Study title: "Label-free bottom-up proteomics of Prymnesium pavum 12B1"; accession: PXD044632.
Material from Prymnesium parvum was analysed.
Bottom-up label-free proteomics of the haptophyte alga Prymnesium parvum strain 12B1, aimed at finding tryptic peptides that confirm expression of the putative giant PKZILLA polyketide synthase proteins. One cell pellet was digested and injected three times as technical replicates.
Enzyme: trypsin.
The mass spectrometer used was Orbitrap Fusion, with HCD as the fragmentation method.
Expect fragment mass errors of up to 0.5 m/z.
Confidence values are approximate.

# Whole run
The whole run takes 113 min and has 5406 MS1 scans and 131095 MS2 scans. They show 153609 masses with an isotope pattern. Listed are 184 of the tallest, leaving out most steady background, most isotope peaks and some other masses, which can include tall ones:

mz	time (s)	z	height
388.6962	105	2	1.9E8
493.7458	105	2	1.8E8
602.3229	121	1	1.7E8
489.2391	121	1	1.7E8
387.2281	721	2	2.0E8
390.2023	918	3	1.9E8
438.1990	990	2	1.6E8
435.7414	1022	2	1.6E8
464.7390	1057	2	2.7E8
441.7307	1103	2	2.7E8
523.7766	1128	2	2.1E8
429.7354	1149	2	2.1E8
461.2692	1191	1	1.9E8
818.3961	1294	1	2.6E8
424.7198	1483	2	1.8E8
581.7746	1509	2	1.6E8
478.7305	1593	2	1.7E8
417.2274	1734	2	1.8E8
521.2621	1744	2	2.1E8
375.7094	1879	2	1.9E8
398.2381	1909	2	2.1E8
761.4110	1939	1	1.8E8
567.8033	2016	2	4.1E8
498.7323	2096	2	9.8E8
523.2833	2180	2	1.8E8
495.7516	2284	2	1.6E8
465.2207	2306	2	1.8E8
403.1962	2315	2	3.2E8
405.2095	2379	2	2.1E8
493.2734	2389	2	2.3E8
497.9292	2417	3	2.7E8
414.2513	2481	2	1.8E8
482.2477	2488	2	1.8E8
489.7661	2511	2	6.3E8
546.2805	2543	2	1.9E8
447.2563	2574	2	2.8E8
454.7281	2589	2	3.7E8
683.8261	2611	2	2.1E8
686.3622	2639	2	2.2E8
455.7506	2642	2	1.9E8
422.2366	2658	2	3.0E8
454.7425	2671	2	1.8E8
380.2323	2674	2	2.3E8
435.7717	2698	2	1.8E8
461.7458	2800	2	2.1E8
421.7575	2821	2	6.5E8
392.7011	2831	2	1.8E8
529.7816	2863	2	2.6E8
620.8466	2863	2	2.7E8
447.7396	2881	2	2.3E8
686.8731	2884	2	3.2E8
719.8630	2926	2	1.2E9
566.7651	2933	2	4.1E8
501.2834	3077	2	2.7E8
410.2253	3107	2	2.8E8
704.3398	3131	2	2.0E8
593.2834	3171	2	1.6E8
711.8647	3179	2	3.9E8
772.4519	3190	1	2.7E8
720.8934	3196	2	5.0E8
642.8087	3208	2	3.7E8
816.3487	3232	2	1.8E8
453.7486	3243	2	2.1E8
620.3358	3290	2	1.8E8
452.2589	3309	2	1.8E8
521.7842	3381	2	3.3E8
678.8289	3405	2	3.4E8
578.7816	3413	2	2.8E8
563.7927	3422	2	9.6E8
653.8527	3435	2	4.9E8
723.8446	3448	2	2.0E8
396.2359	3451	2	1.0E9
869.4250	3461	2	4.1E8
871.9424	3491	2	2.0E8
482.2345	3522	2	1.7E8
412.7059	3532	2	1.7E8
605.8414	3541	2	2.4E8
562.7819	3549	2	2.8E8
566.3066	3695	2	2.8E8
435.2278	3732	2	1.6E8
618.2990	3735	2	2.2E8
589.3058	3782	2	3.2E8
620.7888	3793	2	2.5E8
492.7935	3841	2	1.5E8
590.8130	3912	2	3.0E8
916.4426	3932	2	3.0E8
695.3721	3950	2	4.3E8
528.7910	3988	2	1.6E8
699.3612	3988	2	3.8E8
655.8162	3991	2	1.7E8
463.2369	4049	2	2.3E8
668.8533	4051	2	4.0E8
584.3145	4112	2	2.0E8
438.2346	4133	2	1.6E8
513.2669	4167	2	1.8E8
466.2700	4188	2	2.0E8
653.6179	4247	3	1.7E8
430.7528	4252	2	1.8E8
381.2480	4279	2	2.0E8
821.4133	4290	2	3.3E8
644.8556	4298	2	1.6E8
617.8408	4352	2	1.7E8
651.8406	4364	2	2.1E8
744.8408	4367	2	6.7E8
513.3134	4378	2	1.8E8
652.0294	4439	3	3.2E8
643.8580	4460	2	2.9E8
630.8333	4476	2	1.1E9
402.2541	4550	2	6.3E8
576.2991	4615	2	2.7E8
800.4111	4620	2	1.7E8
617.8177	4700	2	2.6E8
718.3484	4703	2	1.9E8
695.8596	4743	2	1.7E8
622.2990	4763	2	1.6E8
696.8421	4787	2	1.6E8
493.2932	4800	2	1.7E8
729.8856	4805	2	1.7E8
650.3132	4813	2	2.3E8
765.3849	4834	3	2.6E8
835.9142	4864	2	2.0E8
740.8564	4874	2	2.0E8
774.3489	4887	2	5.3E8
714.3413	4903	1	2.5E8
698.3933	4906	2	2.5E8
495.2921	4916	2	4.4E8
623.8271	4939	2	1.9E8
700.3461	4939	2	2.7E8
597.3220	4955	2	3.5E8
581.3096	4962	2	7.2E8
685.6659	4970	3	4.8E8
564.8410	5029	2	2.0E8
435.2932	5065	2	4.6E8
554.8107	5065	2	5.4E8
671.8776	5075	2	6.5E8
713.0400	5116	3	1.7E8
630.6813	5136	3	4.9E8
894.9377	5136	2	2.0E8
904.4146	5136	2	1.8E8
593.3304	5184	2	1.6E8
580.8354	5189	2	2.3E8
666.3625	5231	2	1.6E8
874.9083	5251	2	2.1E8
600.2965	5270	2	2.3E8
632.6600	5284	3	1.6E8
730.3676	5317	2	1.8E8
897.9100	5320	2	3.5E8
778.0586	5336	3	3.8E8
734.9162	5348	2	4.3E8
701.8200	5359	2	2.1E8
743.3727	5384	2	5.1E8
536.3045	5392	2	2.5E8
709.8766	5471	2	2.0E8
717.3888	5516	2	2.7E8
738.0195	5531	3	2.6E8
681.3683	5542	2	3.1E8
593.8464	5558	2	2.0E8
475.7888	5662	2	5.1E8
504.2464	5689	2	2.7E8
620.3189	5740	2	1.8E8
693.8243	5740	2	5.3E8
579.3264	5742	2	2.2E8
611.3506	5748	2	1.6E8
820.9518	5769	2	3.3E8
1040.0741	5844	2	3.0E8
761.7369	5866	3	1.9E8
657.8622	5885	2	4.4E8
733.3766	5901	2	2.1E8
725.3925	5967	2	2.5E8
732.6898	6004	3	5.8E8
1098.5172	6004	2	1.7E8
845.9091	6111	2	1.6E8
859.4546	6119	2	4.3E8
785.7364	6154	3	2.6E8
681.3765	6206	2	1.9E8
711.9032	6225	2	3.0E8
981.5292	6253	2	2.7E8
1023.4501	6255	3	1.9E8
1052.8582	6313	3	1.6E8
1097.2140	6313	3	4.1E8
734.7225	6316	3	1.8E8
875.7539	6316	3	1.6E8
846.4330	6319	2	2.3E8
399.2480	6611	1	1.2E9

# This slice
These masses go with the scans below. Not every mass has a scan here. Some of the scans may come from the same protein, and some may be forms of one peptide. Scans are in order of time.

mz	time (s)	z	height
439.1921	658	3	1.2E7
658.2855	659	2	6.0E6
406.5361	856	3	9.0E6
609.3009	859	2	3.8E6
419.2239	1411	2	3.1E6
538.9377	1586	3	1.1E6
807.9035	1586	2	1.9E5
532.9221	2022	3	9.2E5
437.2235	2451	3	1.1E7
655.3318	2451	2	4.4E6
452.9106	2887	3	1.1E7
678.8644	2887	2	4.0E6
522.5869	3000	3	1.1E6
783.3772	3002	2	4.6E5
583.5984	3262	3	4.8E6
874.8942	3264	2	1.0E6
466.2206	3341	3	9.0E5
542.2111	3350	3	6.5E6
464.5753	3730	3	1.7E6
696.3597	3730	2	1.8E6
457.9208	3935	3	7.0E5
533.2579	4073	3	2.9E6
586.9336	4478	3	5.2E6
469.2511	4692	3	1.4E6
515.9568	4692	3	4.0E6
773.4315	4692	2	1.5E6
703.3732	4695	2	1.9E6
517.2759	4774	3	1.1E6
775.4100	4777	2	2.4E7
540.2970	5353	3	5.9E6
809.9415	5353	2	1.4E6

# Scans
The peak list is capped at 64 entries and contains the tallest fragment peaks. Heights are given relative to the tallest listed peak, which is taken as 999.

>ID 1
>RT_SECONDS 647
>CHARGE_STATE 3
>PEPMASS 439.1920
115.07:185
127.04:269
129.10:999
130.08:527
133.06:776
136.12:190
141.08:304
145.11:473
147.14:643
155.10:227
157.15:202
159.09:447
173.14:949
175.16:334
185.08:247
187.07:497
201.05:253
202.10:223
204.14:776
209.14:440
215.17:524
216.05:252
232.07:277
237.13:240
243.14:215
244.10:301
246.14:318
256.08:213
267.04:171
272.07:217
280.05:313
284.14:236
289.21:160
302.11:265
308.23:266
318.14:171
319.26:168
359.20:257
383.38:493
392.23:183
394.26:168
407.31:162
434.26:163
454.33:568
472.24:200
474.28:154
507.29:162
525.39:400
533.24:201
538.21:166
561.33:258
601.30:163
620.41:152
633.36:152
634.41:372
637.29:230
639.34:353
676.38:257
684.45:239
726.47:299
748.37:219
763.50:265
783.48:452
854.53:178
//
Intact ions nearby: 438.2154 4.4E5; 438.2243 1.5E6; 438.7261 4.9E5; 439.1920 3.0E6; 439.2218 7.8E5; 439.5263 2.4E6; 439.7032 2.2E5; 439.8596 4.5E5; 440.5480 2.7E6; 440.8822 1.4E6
Fragment matches: 129.10 is y1-H2O, 173.14 is b2, 147.14 is y1, 454.33 is y4, 383.38 is y3, 145.11 is a2, 783.48 is y8, 525.39 is y5, 639.34 is y6, 246.14 is y2, 726.47 is y7, 302.11 is b3, 284.14 is b3-H2O, 155.10 is b2-H2O, 533.24 is b5, 392.23 is y8++, 854.53 is y9
Peptide: DGEC[Carbamidomethyl]AGSNAAHVK, confident, 99%
Protein: ShKT domain-containing protein (AB1Y20_010548, A0AB34IRD8)

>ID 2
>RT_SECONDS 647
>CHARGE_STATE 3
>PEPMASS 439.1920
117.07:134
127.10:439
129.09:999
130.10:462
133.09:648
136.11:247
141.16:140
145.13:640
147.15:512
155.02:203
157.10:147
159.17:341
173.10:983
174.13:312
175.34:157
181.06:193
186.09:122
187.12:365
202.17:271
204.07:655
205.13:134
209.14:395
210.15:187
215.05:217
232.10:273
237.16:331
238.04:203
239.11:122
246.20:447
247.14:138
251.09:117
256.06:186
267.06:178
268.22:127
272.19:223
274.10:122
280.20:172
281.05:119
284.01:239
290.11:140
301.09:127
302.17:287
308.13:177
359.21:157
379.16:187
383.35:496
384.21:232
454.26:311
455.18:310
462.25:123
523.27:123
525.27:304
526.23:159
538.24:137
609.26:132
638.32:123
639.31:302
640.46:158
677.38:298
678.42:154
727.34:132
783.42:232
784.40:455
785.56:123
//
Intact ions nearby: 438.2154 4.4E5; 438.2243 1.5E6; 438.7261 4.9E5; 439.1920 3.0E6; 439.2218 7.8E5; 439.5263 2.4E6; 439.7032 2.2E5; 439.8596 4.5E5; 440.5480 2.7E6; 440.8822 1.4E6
Same precursor as scan 1 and at about the same time. The peaks in common include that scan's b3, y1, y2, y3, y4, y5, y6 and y8.
Fragment matches: 129.09 is y1-H2O, 173.10 is b2, 145.13 is a2, 147.15 is y1, 383.35 is y3, 246.20 is y2, 454.26 is y4, 525.27 is y5, 639.31 is y6, 677.38 is b7, 302.17 is b3, 783.42 is y8, 155.02 is b2-H2O, 640.46 is y6 iso1, 678.42 is b7 iso1, 462.25 is b4, 274.10 is a3
Peptide: DGEC[Carbamidomethyl]AGSNAAHVK, confident, 99%
Protein: ShKT domain-containing protein (AB1Y20_010548, A0AB34IRD8)

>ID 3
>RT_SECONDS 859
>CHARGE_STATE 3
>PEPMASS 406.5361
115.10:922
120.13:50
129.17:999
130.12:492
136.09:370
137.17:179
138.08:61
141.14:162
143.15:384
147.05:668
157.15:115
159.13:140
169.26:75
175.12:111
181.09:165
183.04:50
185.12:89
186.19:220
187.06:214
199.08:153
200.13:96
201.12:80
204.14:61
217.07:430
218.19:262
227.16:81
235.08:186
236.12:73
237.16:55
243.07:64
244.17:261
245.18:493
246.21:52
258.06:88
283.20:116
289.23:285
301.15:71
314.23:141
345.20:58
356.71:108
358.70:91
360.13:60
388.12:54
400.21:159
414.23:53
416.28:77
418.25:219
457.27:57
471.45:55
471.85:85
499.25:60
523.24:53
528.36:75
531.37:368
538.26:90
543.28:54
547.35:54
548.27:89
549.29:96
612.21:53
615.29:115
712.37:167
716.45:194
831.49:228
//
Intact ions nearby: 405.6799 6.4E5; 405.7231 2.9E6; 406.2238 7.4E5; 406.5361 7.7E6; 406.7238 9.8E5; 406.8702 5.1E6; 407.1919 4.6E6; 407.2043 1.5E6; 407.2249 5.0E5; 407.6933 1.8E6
Fragment matches: 129.17 is y1-H2O, 115.10 is a2, 147.05 is y1, 143.15 is b2, 531.37 is y5, 289.23 is y3, 218.19 is y2, 831.49 is y8, 418.25 is y4, 716.45 is y7, 400.21 is y4-H2O, 358.70 is y7++, 538.26 is y10++, 258.06 is b3, 416.28 is y8++
Peptide: AADEDGKIEAAK, confident, 99%
Protein: Heat shock protein 70 (AB1Y20_014530, A0AB34IAS9)

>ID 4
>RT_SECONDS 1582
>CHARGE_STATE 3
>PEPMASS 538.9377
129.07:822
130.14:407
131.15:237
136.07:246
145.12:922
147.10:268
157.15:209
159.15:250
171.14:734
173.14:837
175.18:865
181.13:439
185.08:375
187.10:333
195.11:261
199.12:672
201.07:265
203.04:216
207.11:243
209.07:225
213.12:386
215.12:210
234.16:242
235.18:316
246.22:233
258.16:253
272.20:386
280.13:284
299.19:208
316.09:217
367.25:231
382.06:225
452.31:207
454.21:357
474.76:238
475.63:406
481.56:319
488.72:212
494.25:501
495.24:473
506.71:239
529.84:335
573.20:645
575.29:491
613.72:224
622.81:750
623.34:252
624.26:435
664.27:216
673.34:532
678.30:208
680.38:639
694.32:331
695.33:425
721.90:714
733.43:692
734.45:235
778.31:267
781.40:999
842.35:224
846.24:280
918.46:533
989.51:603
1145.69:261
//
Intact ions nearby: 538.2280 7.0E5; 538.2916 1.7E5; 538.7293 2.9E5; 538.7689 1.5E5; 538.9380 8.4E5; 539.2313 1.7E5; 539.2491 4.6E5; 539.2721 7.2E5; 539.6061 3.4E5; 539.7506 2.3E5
Fragment matches: 781.40 is y7, 145.12 is a2, 175.18 is y1, 173.14 is b2, 622.81 is y12++, 721.90 is y14++, 573.20 is y11++, 680.38 is y6, 989.51 is y9, 918.46 is y8, 673.34 is y13++, 1145.69 is y11, 157.15 is y1-H2O, 452.31 is b5-H2O
Peptide: ATPTVGVAHTSTSTER, confident, 99%
Protein: RRM domain-containing protein (AB1Y20_012719, A0AB34ILL4)

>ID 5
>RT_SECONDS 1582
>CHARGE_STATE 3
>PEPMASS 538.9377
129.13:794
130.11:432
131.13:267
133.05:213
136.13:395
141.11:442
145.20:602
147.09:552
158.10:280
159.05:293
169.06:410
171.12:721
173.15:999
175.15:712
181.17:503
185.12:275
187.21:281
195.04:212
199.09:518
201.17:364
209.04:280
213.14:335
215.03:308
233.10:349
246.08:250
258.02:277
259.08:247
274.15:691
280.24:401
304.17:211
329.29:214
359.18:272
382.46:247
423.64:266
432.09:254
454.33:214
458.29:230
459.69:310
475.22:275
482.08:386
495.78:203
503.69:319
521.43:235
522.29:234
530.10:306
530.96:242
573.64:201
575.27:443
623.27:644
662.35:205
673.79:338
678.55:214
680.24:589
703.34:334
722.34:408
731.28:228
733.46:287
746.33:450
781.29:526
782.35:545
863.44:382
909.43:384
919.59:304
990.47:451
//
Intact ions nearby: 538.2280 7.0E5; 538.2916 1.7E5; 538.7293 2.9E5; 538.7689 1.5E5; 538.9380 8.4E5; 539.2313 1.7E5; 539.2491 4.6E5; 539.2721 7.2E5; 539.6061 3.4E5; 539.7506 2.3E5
Same precursor as scan 4 and at about the same time. The peaks in common include scan 4's b2, y1, y6, y7, y11++, y12++, y13++ and y14++.
Fragment matches: 173.15 is b2, 175.15 is y1, 623.27 is y12++, 145.20 is a2, 680.24 is y6, 781.29 is y7, 722.34 is y14++, 673.79 is y13++, 459.69 is y8++, 158.10 is y1-NH3, 475.22 is y4-NH3, 304.17 is y2, 662.35 is y6-H2O, 573.64 is y11++
Peptide: ATPTVGVAHTSTSTER, confident, 99%
Protein: RRM domain-containing protein (AB1Y20_012719, A0AB34ILL4)

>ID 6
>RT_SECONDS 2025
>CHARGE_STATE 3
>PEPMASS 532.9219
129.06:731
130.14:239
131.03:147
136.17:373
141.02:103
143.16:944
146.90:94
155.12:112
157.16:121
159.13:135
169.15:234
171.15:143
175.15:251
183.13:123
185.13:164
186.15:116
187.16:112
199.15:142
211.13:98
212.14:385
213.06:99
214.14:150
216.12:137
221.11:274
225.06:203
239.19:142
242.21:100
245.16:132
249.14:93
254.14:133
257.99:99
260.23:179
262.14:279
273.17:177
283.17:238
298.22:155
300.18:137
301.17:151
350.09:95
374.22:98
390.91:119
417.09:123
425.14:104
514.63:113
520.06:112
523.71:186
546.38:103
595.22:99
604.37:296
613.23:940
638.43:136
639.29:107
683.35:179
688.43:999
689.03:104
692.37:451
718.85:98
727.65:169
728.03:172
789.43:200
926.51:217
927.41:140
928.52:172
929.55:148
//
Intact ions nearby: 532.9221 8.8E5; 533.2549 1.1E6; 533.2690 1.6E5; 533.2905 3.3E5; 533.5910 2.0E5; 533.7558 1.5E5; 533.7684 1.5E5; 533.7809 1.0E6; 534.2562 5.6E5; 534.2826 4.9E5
Fragment matches: 688.43 is y6, 143.16 is b2, 613.23 is y11++, 692.37 is y13++, 262.14 is y2, 175.15 is y1, 283.17 is b4-H2O, 926.51 is y8, 789.43 is y7, 273.17 is a4, 728.03 is y14++, 301.17 is b4, 214.14 is b3, 927.41 is y8 iso1, 245.16 is y2-NH3, 157.16 is y1-H2O, 374.22 is y3-NH3
Peptide: AAASAPSDHTPSLESR, confident, 99%
Protein: RRM domain-containing protein (AB1Y20_012878, A0AB34IJ44)

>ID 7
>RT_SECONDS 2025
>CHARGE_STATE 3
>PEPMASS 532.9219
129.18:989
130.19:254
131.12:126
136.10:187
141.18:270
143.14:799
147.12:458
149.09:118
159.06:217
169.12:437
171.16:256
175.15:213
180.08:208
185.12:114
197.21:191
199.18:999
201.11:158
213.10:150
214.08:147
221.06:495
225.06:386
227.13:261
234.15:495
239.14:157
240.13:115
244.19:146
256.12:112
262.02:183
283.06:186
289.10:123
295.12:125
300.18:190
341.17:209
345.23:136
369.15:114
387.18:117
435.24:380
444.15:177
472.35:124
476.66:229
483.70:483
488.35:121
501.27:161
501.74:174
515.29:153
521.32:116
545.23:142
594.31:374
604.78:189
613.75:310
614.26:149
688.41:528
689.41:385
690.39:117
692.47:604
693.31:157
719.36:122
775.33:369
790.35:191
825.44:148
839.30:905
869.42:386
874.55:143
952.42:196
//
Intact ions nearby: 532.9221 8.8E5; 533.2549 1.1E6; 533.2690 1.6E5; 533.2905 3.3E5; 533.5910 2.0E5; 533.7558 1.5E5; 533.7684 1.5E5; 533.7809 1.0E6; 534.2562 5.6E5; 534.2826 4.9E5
The same precursor as scan 6 and at about the same time. Recurring here: that scan's b2, y1, y2, y6 and y13++.
Fragment matches: 143.14 is b2, 692.47 is y13++, 688.41 is y6, 613.75 is y11++, 175.15 is y1, 262.02 is y2, 244.19 is y2-H2O, 521.32 is y9++
Peptide: AAASAPSDHTPSLESR, fairly confident, 90%
Protein: RRM domain-containing protein (AB1Y20_012878, A0AB34IJ44)

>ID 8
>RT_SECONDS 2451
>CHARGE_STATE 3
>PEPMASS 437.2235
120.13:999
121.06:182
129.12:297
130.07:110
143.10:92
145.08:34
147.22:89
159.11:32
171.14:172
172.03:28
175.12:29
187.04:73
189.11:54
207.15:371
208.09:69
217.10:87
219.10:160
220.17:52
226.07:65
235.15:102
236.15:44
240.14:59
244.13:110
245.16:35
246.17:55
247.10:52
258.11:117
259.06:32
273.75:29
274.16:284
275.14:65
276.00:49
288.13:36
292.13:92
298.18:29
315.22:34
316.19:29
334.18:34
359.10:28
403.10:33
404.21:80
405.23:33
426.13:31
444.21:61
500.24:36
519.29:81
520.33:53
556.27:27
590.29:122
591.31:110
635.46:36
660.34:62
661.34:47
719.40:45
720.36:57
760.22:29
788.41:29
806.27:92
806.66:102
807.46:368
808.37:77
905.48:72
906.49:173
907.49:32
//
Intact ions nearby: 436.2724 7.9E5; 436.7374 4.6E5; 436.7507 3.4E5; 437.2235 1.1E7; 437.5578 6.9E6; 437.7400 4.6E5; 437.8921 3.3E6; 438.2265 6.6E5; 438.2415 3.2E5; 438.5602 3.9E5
Fragment matches: 120.13 is imm(F), 129.12 is y1-H2O, 906.49 is b9, 171.14 is b2, 590.29 is y5, 258.11 is b3, 806.27 is y7, 143.10 is a2, 147.22 is y1, 519.29 is y4, 404.21 is y3, 905.48 is y8, 240.14 is b3-H2O, 720.36 is b7, 719.40 is y6, 907.49 is b9 iso1, 788.41 is y7-H2O
Peptide: LGSFVSEADKEK, confident, 99%
Protein: Heat shock protein 70 (AB1Y20_014530, A0AB34IAS9)

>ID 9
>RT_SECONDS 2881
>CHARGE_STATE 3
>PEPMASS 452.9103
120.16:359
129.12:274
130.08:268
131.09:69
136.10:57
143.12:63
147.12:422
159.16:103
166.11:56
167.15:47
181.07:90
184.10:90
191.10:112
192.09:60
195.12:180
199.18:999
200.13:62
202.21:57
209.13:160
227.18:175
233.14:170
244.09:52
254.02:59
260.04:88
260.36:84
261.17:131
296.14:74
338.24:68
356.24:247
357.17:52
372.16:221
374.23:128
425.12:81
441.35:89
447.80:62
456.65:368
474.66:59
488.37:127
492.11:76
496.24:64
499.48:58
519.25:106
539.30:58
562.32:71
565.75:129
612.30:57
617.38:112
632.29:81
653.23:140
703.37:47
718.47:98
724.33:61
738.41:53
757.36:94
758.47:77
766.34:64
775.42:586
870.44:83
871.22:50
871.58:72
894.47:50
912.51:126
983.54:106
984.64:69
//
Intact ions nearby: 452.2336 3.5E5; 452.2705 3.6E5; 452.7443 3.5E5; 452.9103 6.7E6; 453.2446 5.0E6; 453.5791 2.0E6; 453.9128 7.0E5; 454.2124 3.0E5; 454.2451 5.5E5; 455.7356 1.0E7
Fragment matches: 199.18 is a2, 775.42 is y7, 147.12 is y1, 456.65 is y8++, 120.16 is imm(F), 129.12 is y1-H2O, 356.24 is b3-H2O or y3-H2O, 227.18 is b2, 209.13 is b2-H2O, 565.75 is y10++, 374.23 is y3 or b3, 488.37 is y4, 912.51 is y8, 617.38 is y5, 983.54 is y9 or b9, 718.47 is y6, 260.36 is y2, 447.80 is y8-H2O++, 894.47 is y8-H2O
Peptide: LIFAHGTENNLK, confident, 99%
Protein: NAD-dependent epimerase/dehydratase domain-containing protein (AB1Y20_002882, A0AB34J9V3)

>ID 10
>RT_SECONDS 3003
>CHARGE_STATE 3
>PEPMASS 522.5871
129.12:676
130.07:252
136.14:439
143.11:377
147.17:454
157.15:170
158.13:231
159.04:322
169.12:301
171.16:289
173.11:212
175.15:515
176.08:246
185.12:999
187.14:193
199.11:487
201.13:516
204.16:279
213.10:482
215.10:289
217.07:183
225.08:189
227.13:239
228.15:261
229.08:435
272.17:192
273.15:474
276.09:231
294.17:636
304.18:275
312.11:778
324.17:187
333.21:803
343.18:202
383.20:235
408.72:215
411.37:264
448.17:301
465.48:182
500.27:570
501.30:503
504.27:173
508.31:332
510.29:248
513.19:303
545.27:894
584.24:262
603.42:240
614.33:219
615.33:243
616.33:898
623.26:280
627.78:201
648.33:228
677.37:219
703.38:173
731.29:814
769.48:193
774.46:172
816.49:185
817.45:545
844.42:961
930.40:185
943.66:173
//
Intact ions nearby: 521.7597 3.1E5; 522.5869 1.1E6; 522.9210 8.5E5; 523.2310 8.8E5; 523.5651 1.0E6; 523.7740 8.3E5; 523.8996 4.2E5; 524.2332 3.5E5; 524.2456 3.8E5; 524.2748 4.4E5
Fragment matches: 185.12 is a2, 844.42 is y8, 616.33 is y6, 545.27 is y5, 731.29 is y7, 333.21 is y3, 312.11 is b3, 294.17 is b3-H2O, 175.15 is y1, 213.10 is b2, 273.15 is y5++, 448.17 is y4, 623.26 is b6, 584.24 is y11++, 276.09 is y2, 158.13 is y1-NH3, 677.37 is y13++, 627.78 is y12++, 157.15 is y1-H2O
Peptide: DPVSSHVIDAPDGTR, confident, 99%
Protein: PDZ domain-containing protein (AB1Y20_012217, A0AB34IQA7)

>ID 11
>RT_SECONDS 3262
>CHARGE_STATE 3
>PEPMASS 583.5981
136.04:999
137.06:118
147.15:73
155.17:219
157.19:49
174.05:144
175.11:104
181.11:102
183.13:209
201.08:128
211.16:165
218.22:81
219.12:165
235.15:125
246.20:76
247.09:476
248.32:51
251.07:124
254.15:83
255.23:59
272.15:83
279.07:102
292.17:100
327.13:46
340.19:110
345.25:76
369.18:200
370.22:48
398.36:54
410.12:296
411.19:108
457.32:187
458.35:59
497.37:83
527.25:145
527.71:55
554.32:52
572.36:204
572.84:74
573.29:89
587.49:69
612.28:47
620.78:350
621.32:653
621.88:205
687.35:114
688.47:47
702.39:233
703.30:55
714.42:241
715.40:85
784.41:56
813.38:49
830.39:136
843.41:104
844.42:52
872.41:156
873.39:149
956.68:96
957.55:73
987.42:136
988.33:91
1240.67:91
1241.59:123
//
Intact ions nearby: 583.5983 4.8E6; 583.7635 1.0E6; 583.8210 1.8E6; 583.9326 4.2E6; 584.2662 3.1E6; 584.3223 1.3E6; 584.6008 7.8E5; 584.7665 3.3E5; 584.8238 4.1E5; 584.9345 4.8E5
Fragment matches: 136.04 is imm(Y), 247.09 is b2, 620.78 is y12++, 410.12 is b3, 572.36 is y5 or y11++, 457.32 is y4, 219.12 is a2, 872.41 is y8, 987.42 is y9, 687.35 is y6, 411.19 is b3 iso1, 175.11 is y1, 988.33 is y9 iso1, 1240.67 is y12, 272.15 is y2, 254.15 is y2-H2O, 458.35 is y4 iso1, 554.32 is y5-H2O, 157.19 is y1-H2O, 688.47 is y6 iso1
Peptide: MDYVPGVDGKDDGQPR, confident, 99%
Protein: NAD-dependent epimerase/dehydratase domain-containing protein (AB1Y20_002882, A0AB34J9V3)

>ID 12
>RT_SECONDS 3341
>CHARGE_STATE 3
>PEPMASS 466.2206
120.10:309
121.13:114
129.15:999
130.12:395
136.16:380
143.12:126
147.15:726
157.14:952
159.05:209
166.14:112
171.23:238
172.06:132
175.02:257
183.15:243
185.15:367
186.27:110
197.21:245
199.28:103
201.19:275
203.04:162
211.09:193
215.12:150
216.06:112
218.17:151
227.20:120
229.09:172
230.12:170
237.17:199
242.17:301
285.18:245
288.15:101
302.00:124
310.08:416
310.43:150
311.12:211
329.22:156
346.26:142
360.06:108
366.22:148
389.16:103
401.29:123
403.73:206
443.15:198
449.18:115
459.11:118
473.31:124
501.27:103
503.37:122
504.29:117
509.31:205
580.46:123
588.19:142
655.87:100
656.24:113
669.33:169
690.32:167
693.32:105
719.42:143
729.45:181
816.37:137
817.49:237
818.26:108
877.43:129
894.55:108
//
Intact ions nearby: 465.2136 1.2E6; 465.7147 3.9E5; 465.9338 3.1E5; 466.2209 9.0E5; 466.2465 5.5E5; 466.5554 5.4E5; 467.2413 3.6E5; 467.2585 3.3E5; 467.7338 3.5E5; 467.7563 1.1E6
Fragment matches: 129.15 is y1-H2O, 157.14 is a2, 147.15 is y1, 310.08 is y2, 136.16 is imm(Y), 185.15 is b2, 120.10 is imm(F), 285.18 is a3, 403.73 is y6++, 669.33 is y5
Peptide: AIQMFHETEYK, leaning, 75%
Protein: RRM domain-containing protein (AB1Y20_018680, A0AB34JNY2), if the peptide is right

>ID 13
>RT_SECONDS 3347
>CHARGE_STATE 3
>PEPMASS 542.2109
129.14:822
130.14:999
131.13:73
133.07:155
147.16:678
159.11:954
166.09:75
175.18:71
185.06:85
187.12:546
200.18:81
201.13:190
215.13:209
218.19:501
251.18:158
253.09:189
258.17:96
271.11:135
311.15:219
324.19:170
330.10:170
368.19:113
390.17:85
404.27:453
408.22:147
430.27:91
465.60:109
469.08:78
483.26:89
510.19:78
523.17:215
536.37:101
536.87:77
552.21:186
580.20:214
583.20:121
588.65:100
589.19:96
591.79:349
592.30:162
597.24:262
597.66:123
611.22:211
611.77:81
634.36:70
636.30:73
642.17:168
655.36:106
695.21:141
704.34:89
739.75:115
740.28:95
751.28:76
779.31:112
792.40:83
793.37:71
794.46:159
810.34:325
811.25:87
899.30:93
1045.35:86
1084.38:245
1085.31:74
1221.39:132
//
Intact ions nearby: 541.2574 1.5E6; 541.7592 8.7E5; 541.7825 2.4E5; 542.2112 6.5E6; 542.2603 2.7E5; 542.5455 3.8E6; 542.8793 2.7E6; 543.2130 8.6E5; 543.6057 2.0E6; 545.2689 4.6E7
Fragment matches: 130.14 is y1-NH3, 159.11 is imm(W), 129.14 is y1-H2O, 147.16 is y1, 187.12 is a2, 218.19 is y2, 404.27 is y3, 591.79 is y9++, 810.34 is b7, 1084.38 is b9, 311.15 is y7+++, 523.17 is y8++, 580.20 is b5, 611.22 is b10++, 215.13 is b2, 201.13 is y2-NH3, 552.21 is a5, 330.10 is b3, 408.22 is y6++, 695.21 is b6, 1221.39 is b10, 739.75 is b12++, 655.36 is y5, 536.37 is prec-H2O+++, 704.34 is b11++, 811.25 is b7 iso1, 1045.35 is y8, 200.18 is y2-H2O, 1085.31 is b9 iso1
Peptide: C[Pyro-carbamidomethyl]ADLHDDC[Carbamidomethyl]NHWAK, leaning, 70%
Protein: ShKT domain-containing protein (AB1Y20_010548, A0AB34IRD8), if the peptide is right

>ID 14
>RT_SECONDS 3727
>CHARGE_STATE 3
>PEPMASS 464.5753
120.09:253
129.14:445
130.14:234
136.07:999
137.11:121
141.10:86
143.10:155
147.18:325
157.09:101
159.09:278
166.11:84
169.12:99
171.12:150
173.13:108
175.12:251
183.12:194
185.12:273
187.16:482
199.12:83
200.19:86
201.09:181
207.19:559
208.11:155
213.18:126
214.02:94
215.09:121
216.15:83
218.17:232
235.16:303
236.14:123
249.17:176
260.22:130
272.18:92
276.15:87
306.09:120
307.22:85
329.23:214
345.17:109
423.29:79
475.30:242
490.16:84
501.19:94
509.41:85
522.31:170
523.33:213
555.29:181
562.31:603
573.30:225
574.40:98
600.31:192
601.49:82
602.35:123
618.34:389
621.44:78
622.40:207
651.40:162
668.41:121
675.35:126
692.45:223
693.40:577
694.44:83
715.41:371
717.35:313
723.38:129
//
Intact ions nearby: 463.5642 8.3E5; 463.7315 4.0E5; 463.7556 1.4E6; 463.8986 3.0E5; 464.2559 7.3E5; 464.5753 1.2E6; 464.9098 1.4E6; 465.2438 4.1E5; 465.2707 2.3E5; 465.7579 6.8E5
Fragment matches: 562.31 is y6, 129.14 is y1-H2O, 618.34 is b5, 147.18 is y1, 717.35 is b6, 475.30 is y5, 218.17 is y2, 329.23 is y3-H2O or y7-H2O++, 523.33 is b10++, 600.31 is b5-H2O, 675.35 is y7, 272.18 is b2-NH3, 200.19 is y2-H2O, 601.49 is b5-H2O iso1
Peptide: KC[Carbamidomethyl]ITDVLSGAEAK, confident, 99%
Protein: Ribosomal protein (AB1Y20_002405, A0AB34J902)

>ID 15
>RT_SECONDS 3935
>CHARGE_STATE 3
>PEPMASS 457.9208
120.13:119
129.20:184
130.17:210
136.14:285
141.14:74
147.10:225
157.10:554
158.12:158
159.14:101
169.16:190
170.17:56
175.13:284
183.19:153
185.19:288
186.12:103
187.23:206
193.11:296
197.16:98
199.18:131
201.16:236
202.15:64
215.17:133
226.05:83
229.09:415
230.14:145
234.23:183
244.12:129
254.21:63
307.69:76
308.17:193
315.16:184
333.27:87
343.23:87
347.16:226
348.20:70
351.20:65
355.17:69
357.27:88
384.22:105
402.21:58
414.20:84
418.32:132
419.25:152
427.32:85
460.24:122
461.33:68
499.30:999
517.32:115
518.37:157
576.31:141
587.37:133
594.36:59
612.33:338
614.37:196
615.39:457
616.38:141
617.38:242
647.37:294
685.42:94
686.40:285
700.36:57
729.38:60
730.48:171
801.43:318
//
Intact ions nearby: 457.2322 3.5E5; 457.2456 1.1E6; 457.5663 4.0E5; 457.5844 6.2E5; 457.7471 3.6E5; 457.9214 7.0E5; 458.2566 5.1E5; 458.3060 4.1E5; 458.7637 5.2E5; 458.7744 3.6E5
Fragment matches: 499.30 is b5, 612.33 is b6, 647.37 is y6, 136.14 is b3++, 147.10 is y1, 129.20 is a1 or y1-H2O, 234.23 is y2, 576.31 is y5, 384.22 is b4, 197.16 is b2-NH3, 333.27 is y3, 254.21 is b3-NH3, 594.36 is b6-H2O
Peptide: RGGIDILANEVSK, confident, 99%
Protein: Heat shock protein 70 (AB1Y20_014530, A0AB34IAS9)

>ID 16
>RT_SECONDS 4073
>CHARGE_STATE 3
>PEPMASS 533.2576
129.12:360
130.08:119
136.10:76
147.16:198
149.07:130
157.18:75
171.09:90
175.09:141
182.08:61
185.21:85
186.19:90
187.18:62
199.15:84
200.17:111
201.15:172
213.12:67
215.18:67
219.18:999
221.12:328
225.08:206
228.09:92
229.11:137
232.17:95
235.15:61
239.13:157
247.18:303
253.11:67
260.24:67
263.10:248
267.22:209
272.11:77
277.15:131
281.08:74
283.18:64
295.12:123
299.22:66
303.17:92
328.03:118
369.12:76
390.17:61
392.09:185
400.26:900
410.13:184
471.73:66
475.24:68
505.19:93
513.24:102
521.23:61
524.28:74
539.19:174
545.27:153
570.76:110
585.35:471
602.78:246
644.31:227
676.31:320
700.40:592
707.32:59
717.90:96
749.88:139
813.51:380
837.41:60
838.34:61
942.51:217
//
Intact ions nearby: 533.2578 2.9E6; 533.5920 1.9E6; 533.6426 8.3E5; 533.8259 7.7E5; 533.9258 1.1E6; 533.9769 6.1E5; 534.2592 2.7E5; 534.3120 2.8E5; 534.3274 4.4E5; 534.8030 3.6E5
Fragment matches: 219.18 is a2, 400.26 is y4, 700.40 is y7, 585.35 is y6, 813.51 is y8, 676.31 is y12++, 247.18 is b2, 602.78 is y11++, 942.51 is y9, 545.27 is y10++, 175.09 is y1, 749.88 is y13++, 229.11 is b2-H2O, 232.17 is y2, 303.17 is y3, 157.18 is y1-H2O, 215.18 is y2-NH3, 471.73 is y9++
Peptide: VFFDM[Oxidation]EIDGKPAGR, confident, 99%
Protein: Peptidyl-prolyl cis-trans isomerase (AB1Y20_005971, A0AB34J0D2)

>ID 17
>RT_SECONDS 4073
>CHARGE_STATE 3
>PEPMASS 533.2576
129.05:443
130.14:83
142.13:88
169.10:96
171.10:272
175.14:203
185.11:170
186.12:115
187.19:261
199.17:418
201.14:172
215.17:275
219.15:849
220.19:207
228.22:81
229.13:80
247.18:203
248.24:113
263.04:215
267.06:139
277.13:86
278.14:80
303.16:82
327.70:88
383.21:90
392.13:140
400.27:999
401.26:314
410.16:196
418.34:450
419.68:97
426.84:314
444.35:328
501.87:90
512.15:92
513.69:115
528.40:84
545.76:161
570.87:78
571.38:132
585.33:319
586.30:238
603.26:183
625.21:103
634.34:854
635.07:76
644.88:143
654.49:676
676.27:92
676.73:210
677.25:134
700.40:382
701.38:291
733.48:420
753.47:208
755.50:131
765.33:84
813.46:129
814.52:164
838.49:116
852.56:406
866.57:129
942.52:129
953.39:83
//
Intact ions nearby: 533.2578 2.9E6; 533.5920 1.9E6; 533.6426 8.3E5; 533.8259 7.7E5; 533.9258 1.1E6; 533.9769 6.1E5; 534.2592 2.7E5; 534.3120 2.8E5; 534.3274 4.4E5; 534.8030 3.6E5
The same precursor as scan 16 and at about the same time. Shared peaks include that scan's y4, y6, y7, y8, y9, y10++, y11++ and y12++.
Fragment matches: 400.27 is y4, 219.15 is a2, 700.40 is y7, 585.33 is y6, 401.26 is y4 iso1, 215.17 is y2-NH3, 247.18 is b2, 175.14 is y1, 603.26 is y11++, 545.76 is y10++, 813.46 is y8, 942.52 is y9, 676.27 is y12++, 383.21 is y4-NH3, 528.40 is y5, 303.16 is y3
Peptide: VFFDM[Oxidation]EIDGKPAGR, confident, 99%
Protein: Peptidyl-prolyl cis-trans isomerase (AB1Y20_005971, A0AB34J0D2)

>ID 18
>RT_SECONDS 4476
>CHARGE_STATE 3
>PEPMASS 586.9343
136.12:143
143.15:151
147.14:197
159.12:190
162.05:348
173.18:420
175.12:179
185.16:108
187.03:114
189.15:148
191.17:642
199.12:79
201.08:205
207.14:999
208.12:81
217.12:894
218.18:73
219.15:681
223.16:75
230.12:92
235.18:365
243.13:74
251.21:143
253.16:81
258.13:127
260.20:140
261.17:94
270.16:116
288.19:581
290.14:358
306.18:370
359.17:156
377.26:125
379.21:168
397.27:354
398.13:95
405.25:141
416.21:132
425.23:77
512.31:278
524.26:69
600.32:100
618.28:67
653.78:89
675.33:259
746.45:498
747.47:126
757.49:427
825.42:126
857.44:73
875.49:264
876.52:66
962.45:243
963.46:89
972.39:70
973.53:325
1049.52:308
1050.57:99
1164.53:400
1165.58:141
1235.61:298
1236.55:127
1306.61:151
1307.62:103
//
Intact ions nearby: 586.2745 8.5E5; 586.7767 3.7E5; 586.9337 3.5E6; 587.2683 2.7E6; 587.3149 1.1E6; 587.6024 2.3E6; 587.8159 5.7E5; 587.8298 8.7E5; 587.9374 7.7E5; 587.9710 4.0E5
Fragment matches: 207.14 is a2, 217.12 is b2-H2O, 288.19 is b3-H2O, 746.45 is y6, 1164.53 is y10, 306.18 is b3, 235.18 is b2, 397.27 is y3, 1049.52 is y9, 1235.61 is y11, 512.31 is y4, 875.49 is y7, 675.33 is y5, 962.45 is y8, 147.14 is y1, 379.21 is y3-H2O, 1306.61 is y12, 136.12 is imm(Y), 1165.58 is y10 iso1, 260.20 is y2, 1236.55 is y11 iso1, 747.47 is y6 iso1, 1307.62 is y12 iso1, 1050.57 is y9 iso1, 398.13 is y3 iso1, 653.78 is y12++, 963.46 is y8 iso1, 199.12 is y3++, 425.23 is a4, 243.13 is y2-NH3, 857.44 is y7-H2O, 524.26 is b5, 618.28 is y11++, 876.52 is y7 iso1
Peptide: FSAFAADSSEAYDHIK, confident, 99%
Protein: Heat shock protein 70 (AB1Y20_014530, A0AB34IAS9)

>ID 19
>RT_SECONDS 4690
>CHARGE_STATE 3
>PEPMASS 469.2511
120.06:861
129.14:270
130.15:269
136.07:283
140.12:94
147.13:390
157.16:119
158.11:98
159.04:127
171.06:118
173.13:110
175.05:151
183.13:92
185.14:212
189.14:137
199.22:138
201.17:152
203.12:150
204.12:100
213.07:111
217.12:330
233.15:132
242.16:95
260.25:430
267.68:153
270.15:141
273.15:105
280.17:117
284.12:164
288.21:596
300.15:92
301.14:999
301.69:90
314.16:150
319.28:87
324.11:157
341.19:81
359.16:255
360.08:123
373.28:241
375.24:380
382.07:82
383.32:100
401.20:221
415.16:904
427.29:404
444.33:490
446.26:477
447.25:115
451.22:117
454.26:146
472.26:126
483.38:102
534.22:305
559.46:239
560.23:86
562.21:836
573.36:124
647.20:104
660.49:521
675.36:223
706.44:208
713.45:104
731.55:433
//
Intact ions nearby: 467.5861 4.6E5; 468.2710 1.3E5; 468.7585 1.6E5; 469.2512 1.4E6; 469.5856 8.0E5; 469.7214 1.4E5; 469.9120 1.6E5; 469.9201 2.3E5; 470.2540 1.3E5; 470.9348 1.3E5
Fragment matches: 301.14 is b2, 415.16 is b3, 120.06 is imm(F), 562.21 is b4, 660.49 is y6, 444.33 is y4, 731.55 is y7, 260.25 is y2, 147.13 is y1, 136.07 is imm(Y), 129.14 is y1-H2O, 373.28 is y3, 675.36 is b5, 573.36 is y5, 273.15 is a2, 242.16 is y2-H2O
Peptide: YHNFLASEALIK, confident, 99%
Protein: Ribosomal protein (AB1Y20_002405, A0AB34J902)

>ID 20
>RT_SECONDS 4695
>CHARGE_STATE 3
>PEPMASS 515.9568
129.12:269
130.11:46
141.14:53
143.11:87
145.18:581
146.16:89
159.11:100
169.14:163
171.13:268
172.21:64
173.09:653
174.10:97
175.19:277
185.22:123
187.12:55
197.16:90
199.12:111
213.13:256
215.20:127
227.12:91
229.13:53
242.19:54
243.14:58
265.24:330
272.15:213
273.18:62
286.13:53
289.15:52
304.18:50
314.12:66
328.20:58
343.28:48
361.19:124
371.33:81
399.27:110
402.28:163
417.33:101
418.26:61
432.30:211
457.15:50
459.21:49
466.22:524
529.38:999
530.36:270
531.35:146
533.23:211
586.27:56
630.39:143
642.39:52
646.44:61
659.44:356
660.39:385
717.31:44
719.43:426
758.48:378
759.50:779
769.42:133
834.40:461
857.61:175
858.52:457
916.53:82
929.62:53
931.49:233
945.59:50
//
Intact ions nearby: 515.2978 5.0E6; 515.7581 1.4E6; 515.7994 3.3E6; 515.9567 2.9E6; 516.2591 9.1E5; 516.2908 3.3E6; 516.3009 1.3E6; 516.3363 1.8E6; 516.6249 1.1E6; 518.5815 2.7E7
Fragment matches: 529.38 is y5, 265.24 is y5++, 175.19 is y1, 530.36 is y5 iso1, 432.30 is y4, 630.39 is y6, 769.42 is b7, 361.19 is y3, 916.53 is b8, 371.33 is b3, 242.19 is b2, 945.59 is y9-H2O
Peptide: LKEIVDAFTPAVSR, confident, 99%
Protein: Heat shock protein 70 (AB1Y20_014530, A0AB34IAS9)

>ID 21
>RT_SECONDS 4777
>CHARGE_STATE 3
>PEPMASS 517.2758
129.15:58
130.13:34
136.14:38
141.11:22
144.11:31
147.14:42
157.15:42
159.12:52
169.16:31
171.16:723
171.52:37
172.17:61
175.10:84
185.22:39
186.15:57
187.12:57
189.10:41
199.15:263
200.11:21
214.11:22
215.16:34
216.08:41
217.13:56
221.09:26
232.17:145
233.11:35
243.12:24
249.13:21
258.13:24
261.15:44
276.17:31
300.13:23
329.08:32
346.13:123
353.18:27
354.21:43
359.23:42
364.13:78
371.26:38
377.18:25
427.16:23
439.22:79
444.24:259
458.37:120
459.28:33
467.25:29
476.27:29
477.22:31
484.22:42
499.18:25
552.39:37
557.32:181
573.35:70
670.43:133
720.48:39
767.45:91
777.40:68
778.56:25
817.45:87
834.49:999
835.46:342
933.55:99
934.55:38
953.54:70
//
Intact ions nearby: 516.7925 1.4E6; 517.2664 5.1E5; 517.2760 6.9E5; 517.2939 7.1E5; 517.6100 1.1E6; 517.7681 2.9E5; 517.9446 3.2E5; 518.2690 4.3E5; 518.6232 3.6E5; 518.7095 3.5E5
Fragment matches: 767.45 is y6, 439.22 is y3, 953.54 is y8, 186.15 is b2, 354.21 is b4-NH3, 147.14 is y1, 484.22 is b5, 136.14 is imm(Y), 371.26 is b4, 552.39 is y4, 215.16 is a3, 276.17 is y2, 467.25 is b5-NH3, 353.18 is b4-H2O, 243.12 is b3
Peptide: ANGQIISVSQIYEK, fairly confident, 90%
Protein: 60S ribosomal protein L18a (AB1Y20_003083, A0AB34JCL2)

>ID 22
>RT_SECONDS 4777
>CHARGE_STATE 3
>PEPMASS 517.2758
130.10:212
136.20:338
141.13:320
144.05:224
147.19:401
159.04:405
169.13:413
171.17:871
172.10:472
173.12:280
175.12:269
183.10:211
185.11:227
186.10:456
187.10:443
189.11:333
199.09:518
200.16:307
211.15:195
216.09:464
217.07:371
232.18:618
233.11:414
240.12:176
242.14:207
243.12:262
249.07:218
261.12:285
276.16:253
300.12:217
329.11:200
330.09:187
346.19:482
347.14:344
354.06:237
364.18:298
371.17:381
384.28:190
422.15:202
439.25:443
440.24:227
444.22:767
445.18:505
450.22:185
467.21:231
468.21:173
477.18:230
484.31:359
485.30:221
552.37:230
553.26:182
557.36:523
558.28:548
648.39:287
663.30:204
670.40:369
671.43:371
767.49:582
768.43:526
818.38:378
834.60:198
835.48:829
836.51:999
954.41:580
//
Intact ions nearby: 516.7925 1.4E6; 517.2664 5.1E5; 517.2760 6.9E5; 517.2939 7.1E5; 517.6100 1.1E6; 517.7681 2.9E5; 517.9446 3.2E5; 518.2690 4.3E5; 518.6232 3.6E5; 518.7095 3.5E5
Same precursor as scan 21 and at about the same time. Shared peaks include scan 21's b3, b4, b5, y1, y2, y3, y4 and y6.
Fragment matches: 767.49 is y6, 186.10 is b2, 439.25 is y3, 147.19 is y1, 371.17 is b4, 484.31 is b5, 136.20 is imm(Y), 243.12 is b3, 276.16 is y2, 467.21 is b5-NH3, 552.37 is y4, 477.18 is y8++, 130.10 is y1-NH3, 384.28 is y6++
Peptide: ANGQIISVSQIYEK, confident, 99%
Protein: 60S ribosomal protein L18a (AB1Y20_003083, A0AB34JCL2)

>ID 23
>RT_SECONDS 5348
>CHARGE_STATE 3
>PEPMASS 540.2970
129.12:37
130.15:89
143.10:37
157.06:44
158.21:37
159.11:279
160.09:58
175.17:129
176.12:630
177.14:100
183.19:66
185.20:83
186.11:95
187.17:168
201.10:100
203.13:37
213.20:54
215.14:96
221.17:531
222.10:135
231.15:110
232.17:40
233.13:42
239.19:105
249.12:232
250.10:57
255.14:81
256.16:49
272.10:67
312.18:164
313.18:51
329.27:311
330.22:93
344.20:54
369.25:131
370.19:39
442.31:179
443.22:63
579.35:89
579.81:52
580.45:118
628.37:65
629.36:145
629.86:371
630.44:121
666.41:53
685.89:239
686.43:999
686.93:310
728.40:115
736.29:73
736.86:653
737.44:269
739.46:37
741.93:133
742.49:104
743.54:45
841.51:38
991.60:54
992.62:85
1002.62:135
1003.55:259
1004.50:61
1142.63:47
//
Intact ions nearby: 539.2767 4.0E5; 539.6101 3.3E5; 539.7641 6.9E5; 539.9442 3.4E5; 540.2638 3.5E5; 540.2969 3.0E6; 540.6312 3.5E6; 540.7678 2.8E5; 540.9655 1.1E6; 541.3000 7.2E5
Fragment matches: 736.86 is y12++, 221.17 is a2, 329.27 is y3, 159.11 is imm(W), 685.89 is y11++, 249.12 is b2, 442.31 is y4, 312.18 is y3-NH3, 629.36 is y10++, 1002.62 is y8, 175.17 is y1, 231.15 is b2-H2O, 742.49 is y6, 255.14 is y2-NH3, 272.10 is y2, 628.37 is y5, 344.20 is b3-H2O, 991.60 is b8, 579.81 is y9++, 743.54 is y6 iso1, 157.06 is y1-H2O
Peptide: FTIVRPYNWIGPR, confident, 99%
Protein: NAD-dependent epimerase/dehydratase domain-containing protein (AB1Y20_002882, A0AB34J9V3)

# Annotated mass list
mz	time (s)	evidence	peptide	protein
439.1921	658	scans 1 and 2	DGEC[Carbamidomethyl]AGSNAAHVK	ShKT domain-containing protein (A0AB34IRD8)
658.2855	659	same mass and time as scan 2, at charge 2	DGEC[Carbamidomethyl]AGSNAAHVK	ShKT domain-containing protein (A0AB34IRD8)
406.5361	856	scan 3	AADEDGKIEAAK	Heat shock protein 70 (A0AB34IAS9)
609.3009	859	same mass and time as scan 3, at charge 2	AADEDGKIEAAK	Heat shock protein 70 (A0AB34IAS9)
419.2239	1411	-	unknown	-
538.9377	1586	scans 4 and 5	ATPTVGVAHTSTSTER	RRM domain-containing protein (A0AB34ILL4)
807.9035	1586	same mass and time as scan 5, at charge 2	ATPTVGVAHTSTSTER	RRM domain-containing protein (A0AB34ILL4)
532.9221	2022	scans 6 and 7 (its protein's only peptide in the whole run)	AAASAPSDHTPSLESR	RRM domain-containing protein (A0AB34IJ44) (rests on one peptide)
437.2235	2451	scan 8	LGSFVSEADKEK	Heat shock protein 70 (A0AB34IAS9)
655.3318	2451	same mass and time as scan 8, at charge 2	LGSFVSEADKEK	Heat shock protein 70 (A0AB34IAS9)
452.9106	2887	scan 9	LIFAHGTENNLK	NAD-dependent epimerase/dehydratase domain-containing protein (A0AB34J9V3)
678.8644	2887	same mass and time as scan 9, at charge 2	LIFAHGTENNLK	NAD-dependent epimerase/dehydratase domain-containing protein (A0AB34J9V3)
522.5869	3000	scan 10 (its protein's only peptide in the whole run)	DPVSSHVIDAPDGTR	PDZ domain-containing protein (A0AB34IQA7) (rests on one peptide)
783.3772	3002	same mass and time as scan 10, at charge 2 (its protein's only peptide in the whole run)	DPVSSHVIDAPDGTR	PDZ domain-containing protein (A0AB34IQA7) (rests on one peptide)
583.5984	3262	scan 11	MDYVPGVDGKDDGQPR	NAD-dependent epimerase/dehydratase domain-containing protein (A0AB34J9V3)
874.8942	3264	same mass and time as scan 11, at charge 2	MDYVPGVDGKDDGQPR	NAD-dependent epimerase/dehydratase domain-containing protein (A0AB34J9V3)
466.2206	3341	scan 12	AIQMFHETEYK (uncertain)	RRM domain-containing protein (A0AB34JNY2), if the peptide is right
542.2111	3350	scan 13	C[Pyro-carbamidomethyl]ADLHDDC[Carbamidomethyl]NHWAK (uncertain)	ShKT domain-containing protein (A0AB34IRD8), if the peptide is right
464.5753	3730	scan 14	KC[Carbamidomethyl]ITDVLSGAEAK	Ribosomal protein (A0AB34J902)
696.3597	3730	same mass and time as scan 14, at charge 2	KC[Carbamidomethyl]ITDVLSGAEAK	Ribosomal protein (A0AB34J902)
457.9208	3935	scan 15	RGGIDILANEVSK	Heat shock protein 70 (A0AB34IAS9)
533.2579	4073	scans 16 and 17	VFFDM[Oxidation]EIDGKPAGR	Peptidyl-prolyl cis-trans isomerase (A0AB34J0D2)
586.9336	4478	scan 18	FSAFAADSSEAYDHIK	Heat shock protein 70 (A0AB34IAS9)
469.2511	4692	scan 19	YHNFLASEALIK	Ribosomal protein (A0AB34J902)
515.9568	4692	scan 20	LKEIVDAFTPAVSR	Heat shock protein 70 (A0AB34IAS9)
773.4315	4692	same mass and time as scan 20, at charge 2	LKEIVDAFTPAVSR	Heat shock protein 70 (A0AB34IAS9)
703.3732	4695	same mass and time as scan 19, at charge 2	YHNFLASEALIK	Ribosomal protein (A0AB34J902)
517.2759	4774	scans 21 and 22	ANGQIISVSQIYEK	60S ribosomal protein L18a (A0AB34JCL2)
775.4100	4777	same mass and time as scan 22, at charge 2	ANGQIISVSQIYEK	60S ribosomal protein L18a (A0AB34JCL2)
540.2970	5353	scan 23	FTIVRPYNWIGPR	NAD-dependent epimerase/dehydratase domain-containing protein (A0AB34J9V3)
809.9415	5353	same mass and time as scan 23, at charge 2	FTIVRPYNWIGPR	NAD-dependent epimerase/dehydratase domain-containing protein (A0AB34J9V3)

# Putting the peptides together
- Scans 3, 8, 15, 18 and 20: 5 peptides of Heat shock protein 70 (AB1Y20_014530, A0AB34IAS9). These scans cover residues 22-34, 490-501, 657-668, 696-709 and 730-745 of its 851 residues.
- Scans 9, 11 and 23: 3 peptides of NAD-dependent epimerase/dehydratase domain-containing protein (AB1Y20_002882, A0AB34J9V3). These scans cover residues 179-219 of its 379 residues.
- Scans 14 and 19: 2 peptides of Ribosomal protein (AB1Y20_002405, A0AB34J902). These scans cover residues 11-23 and 106-117 of its 216 residues.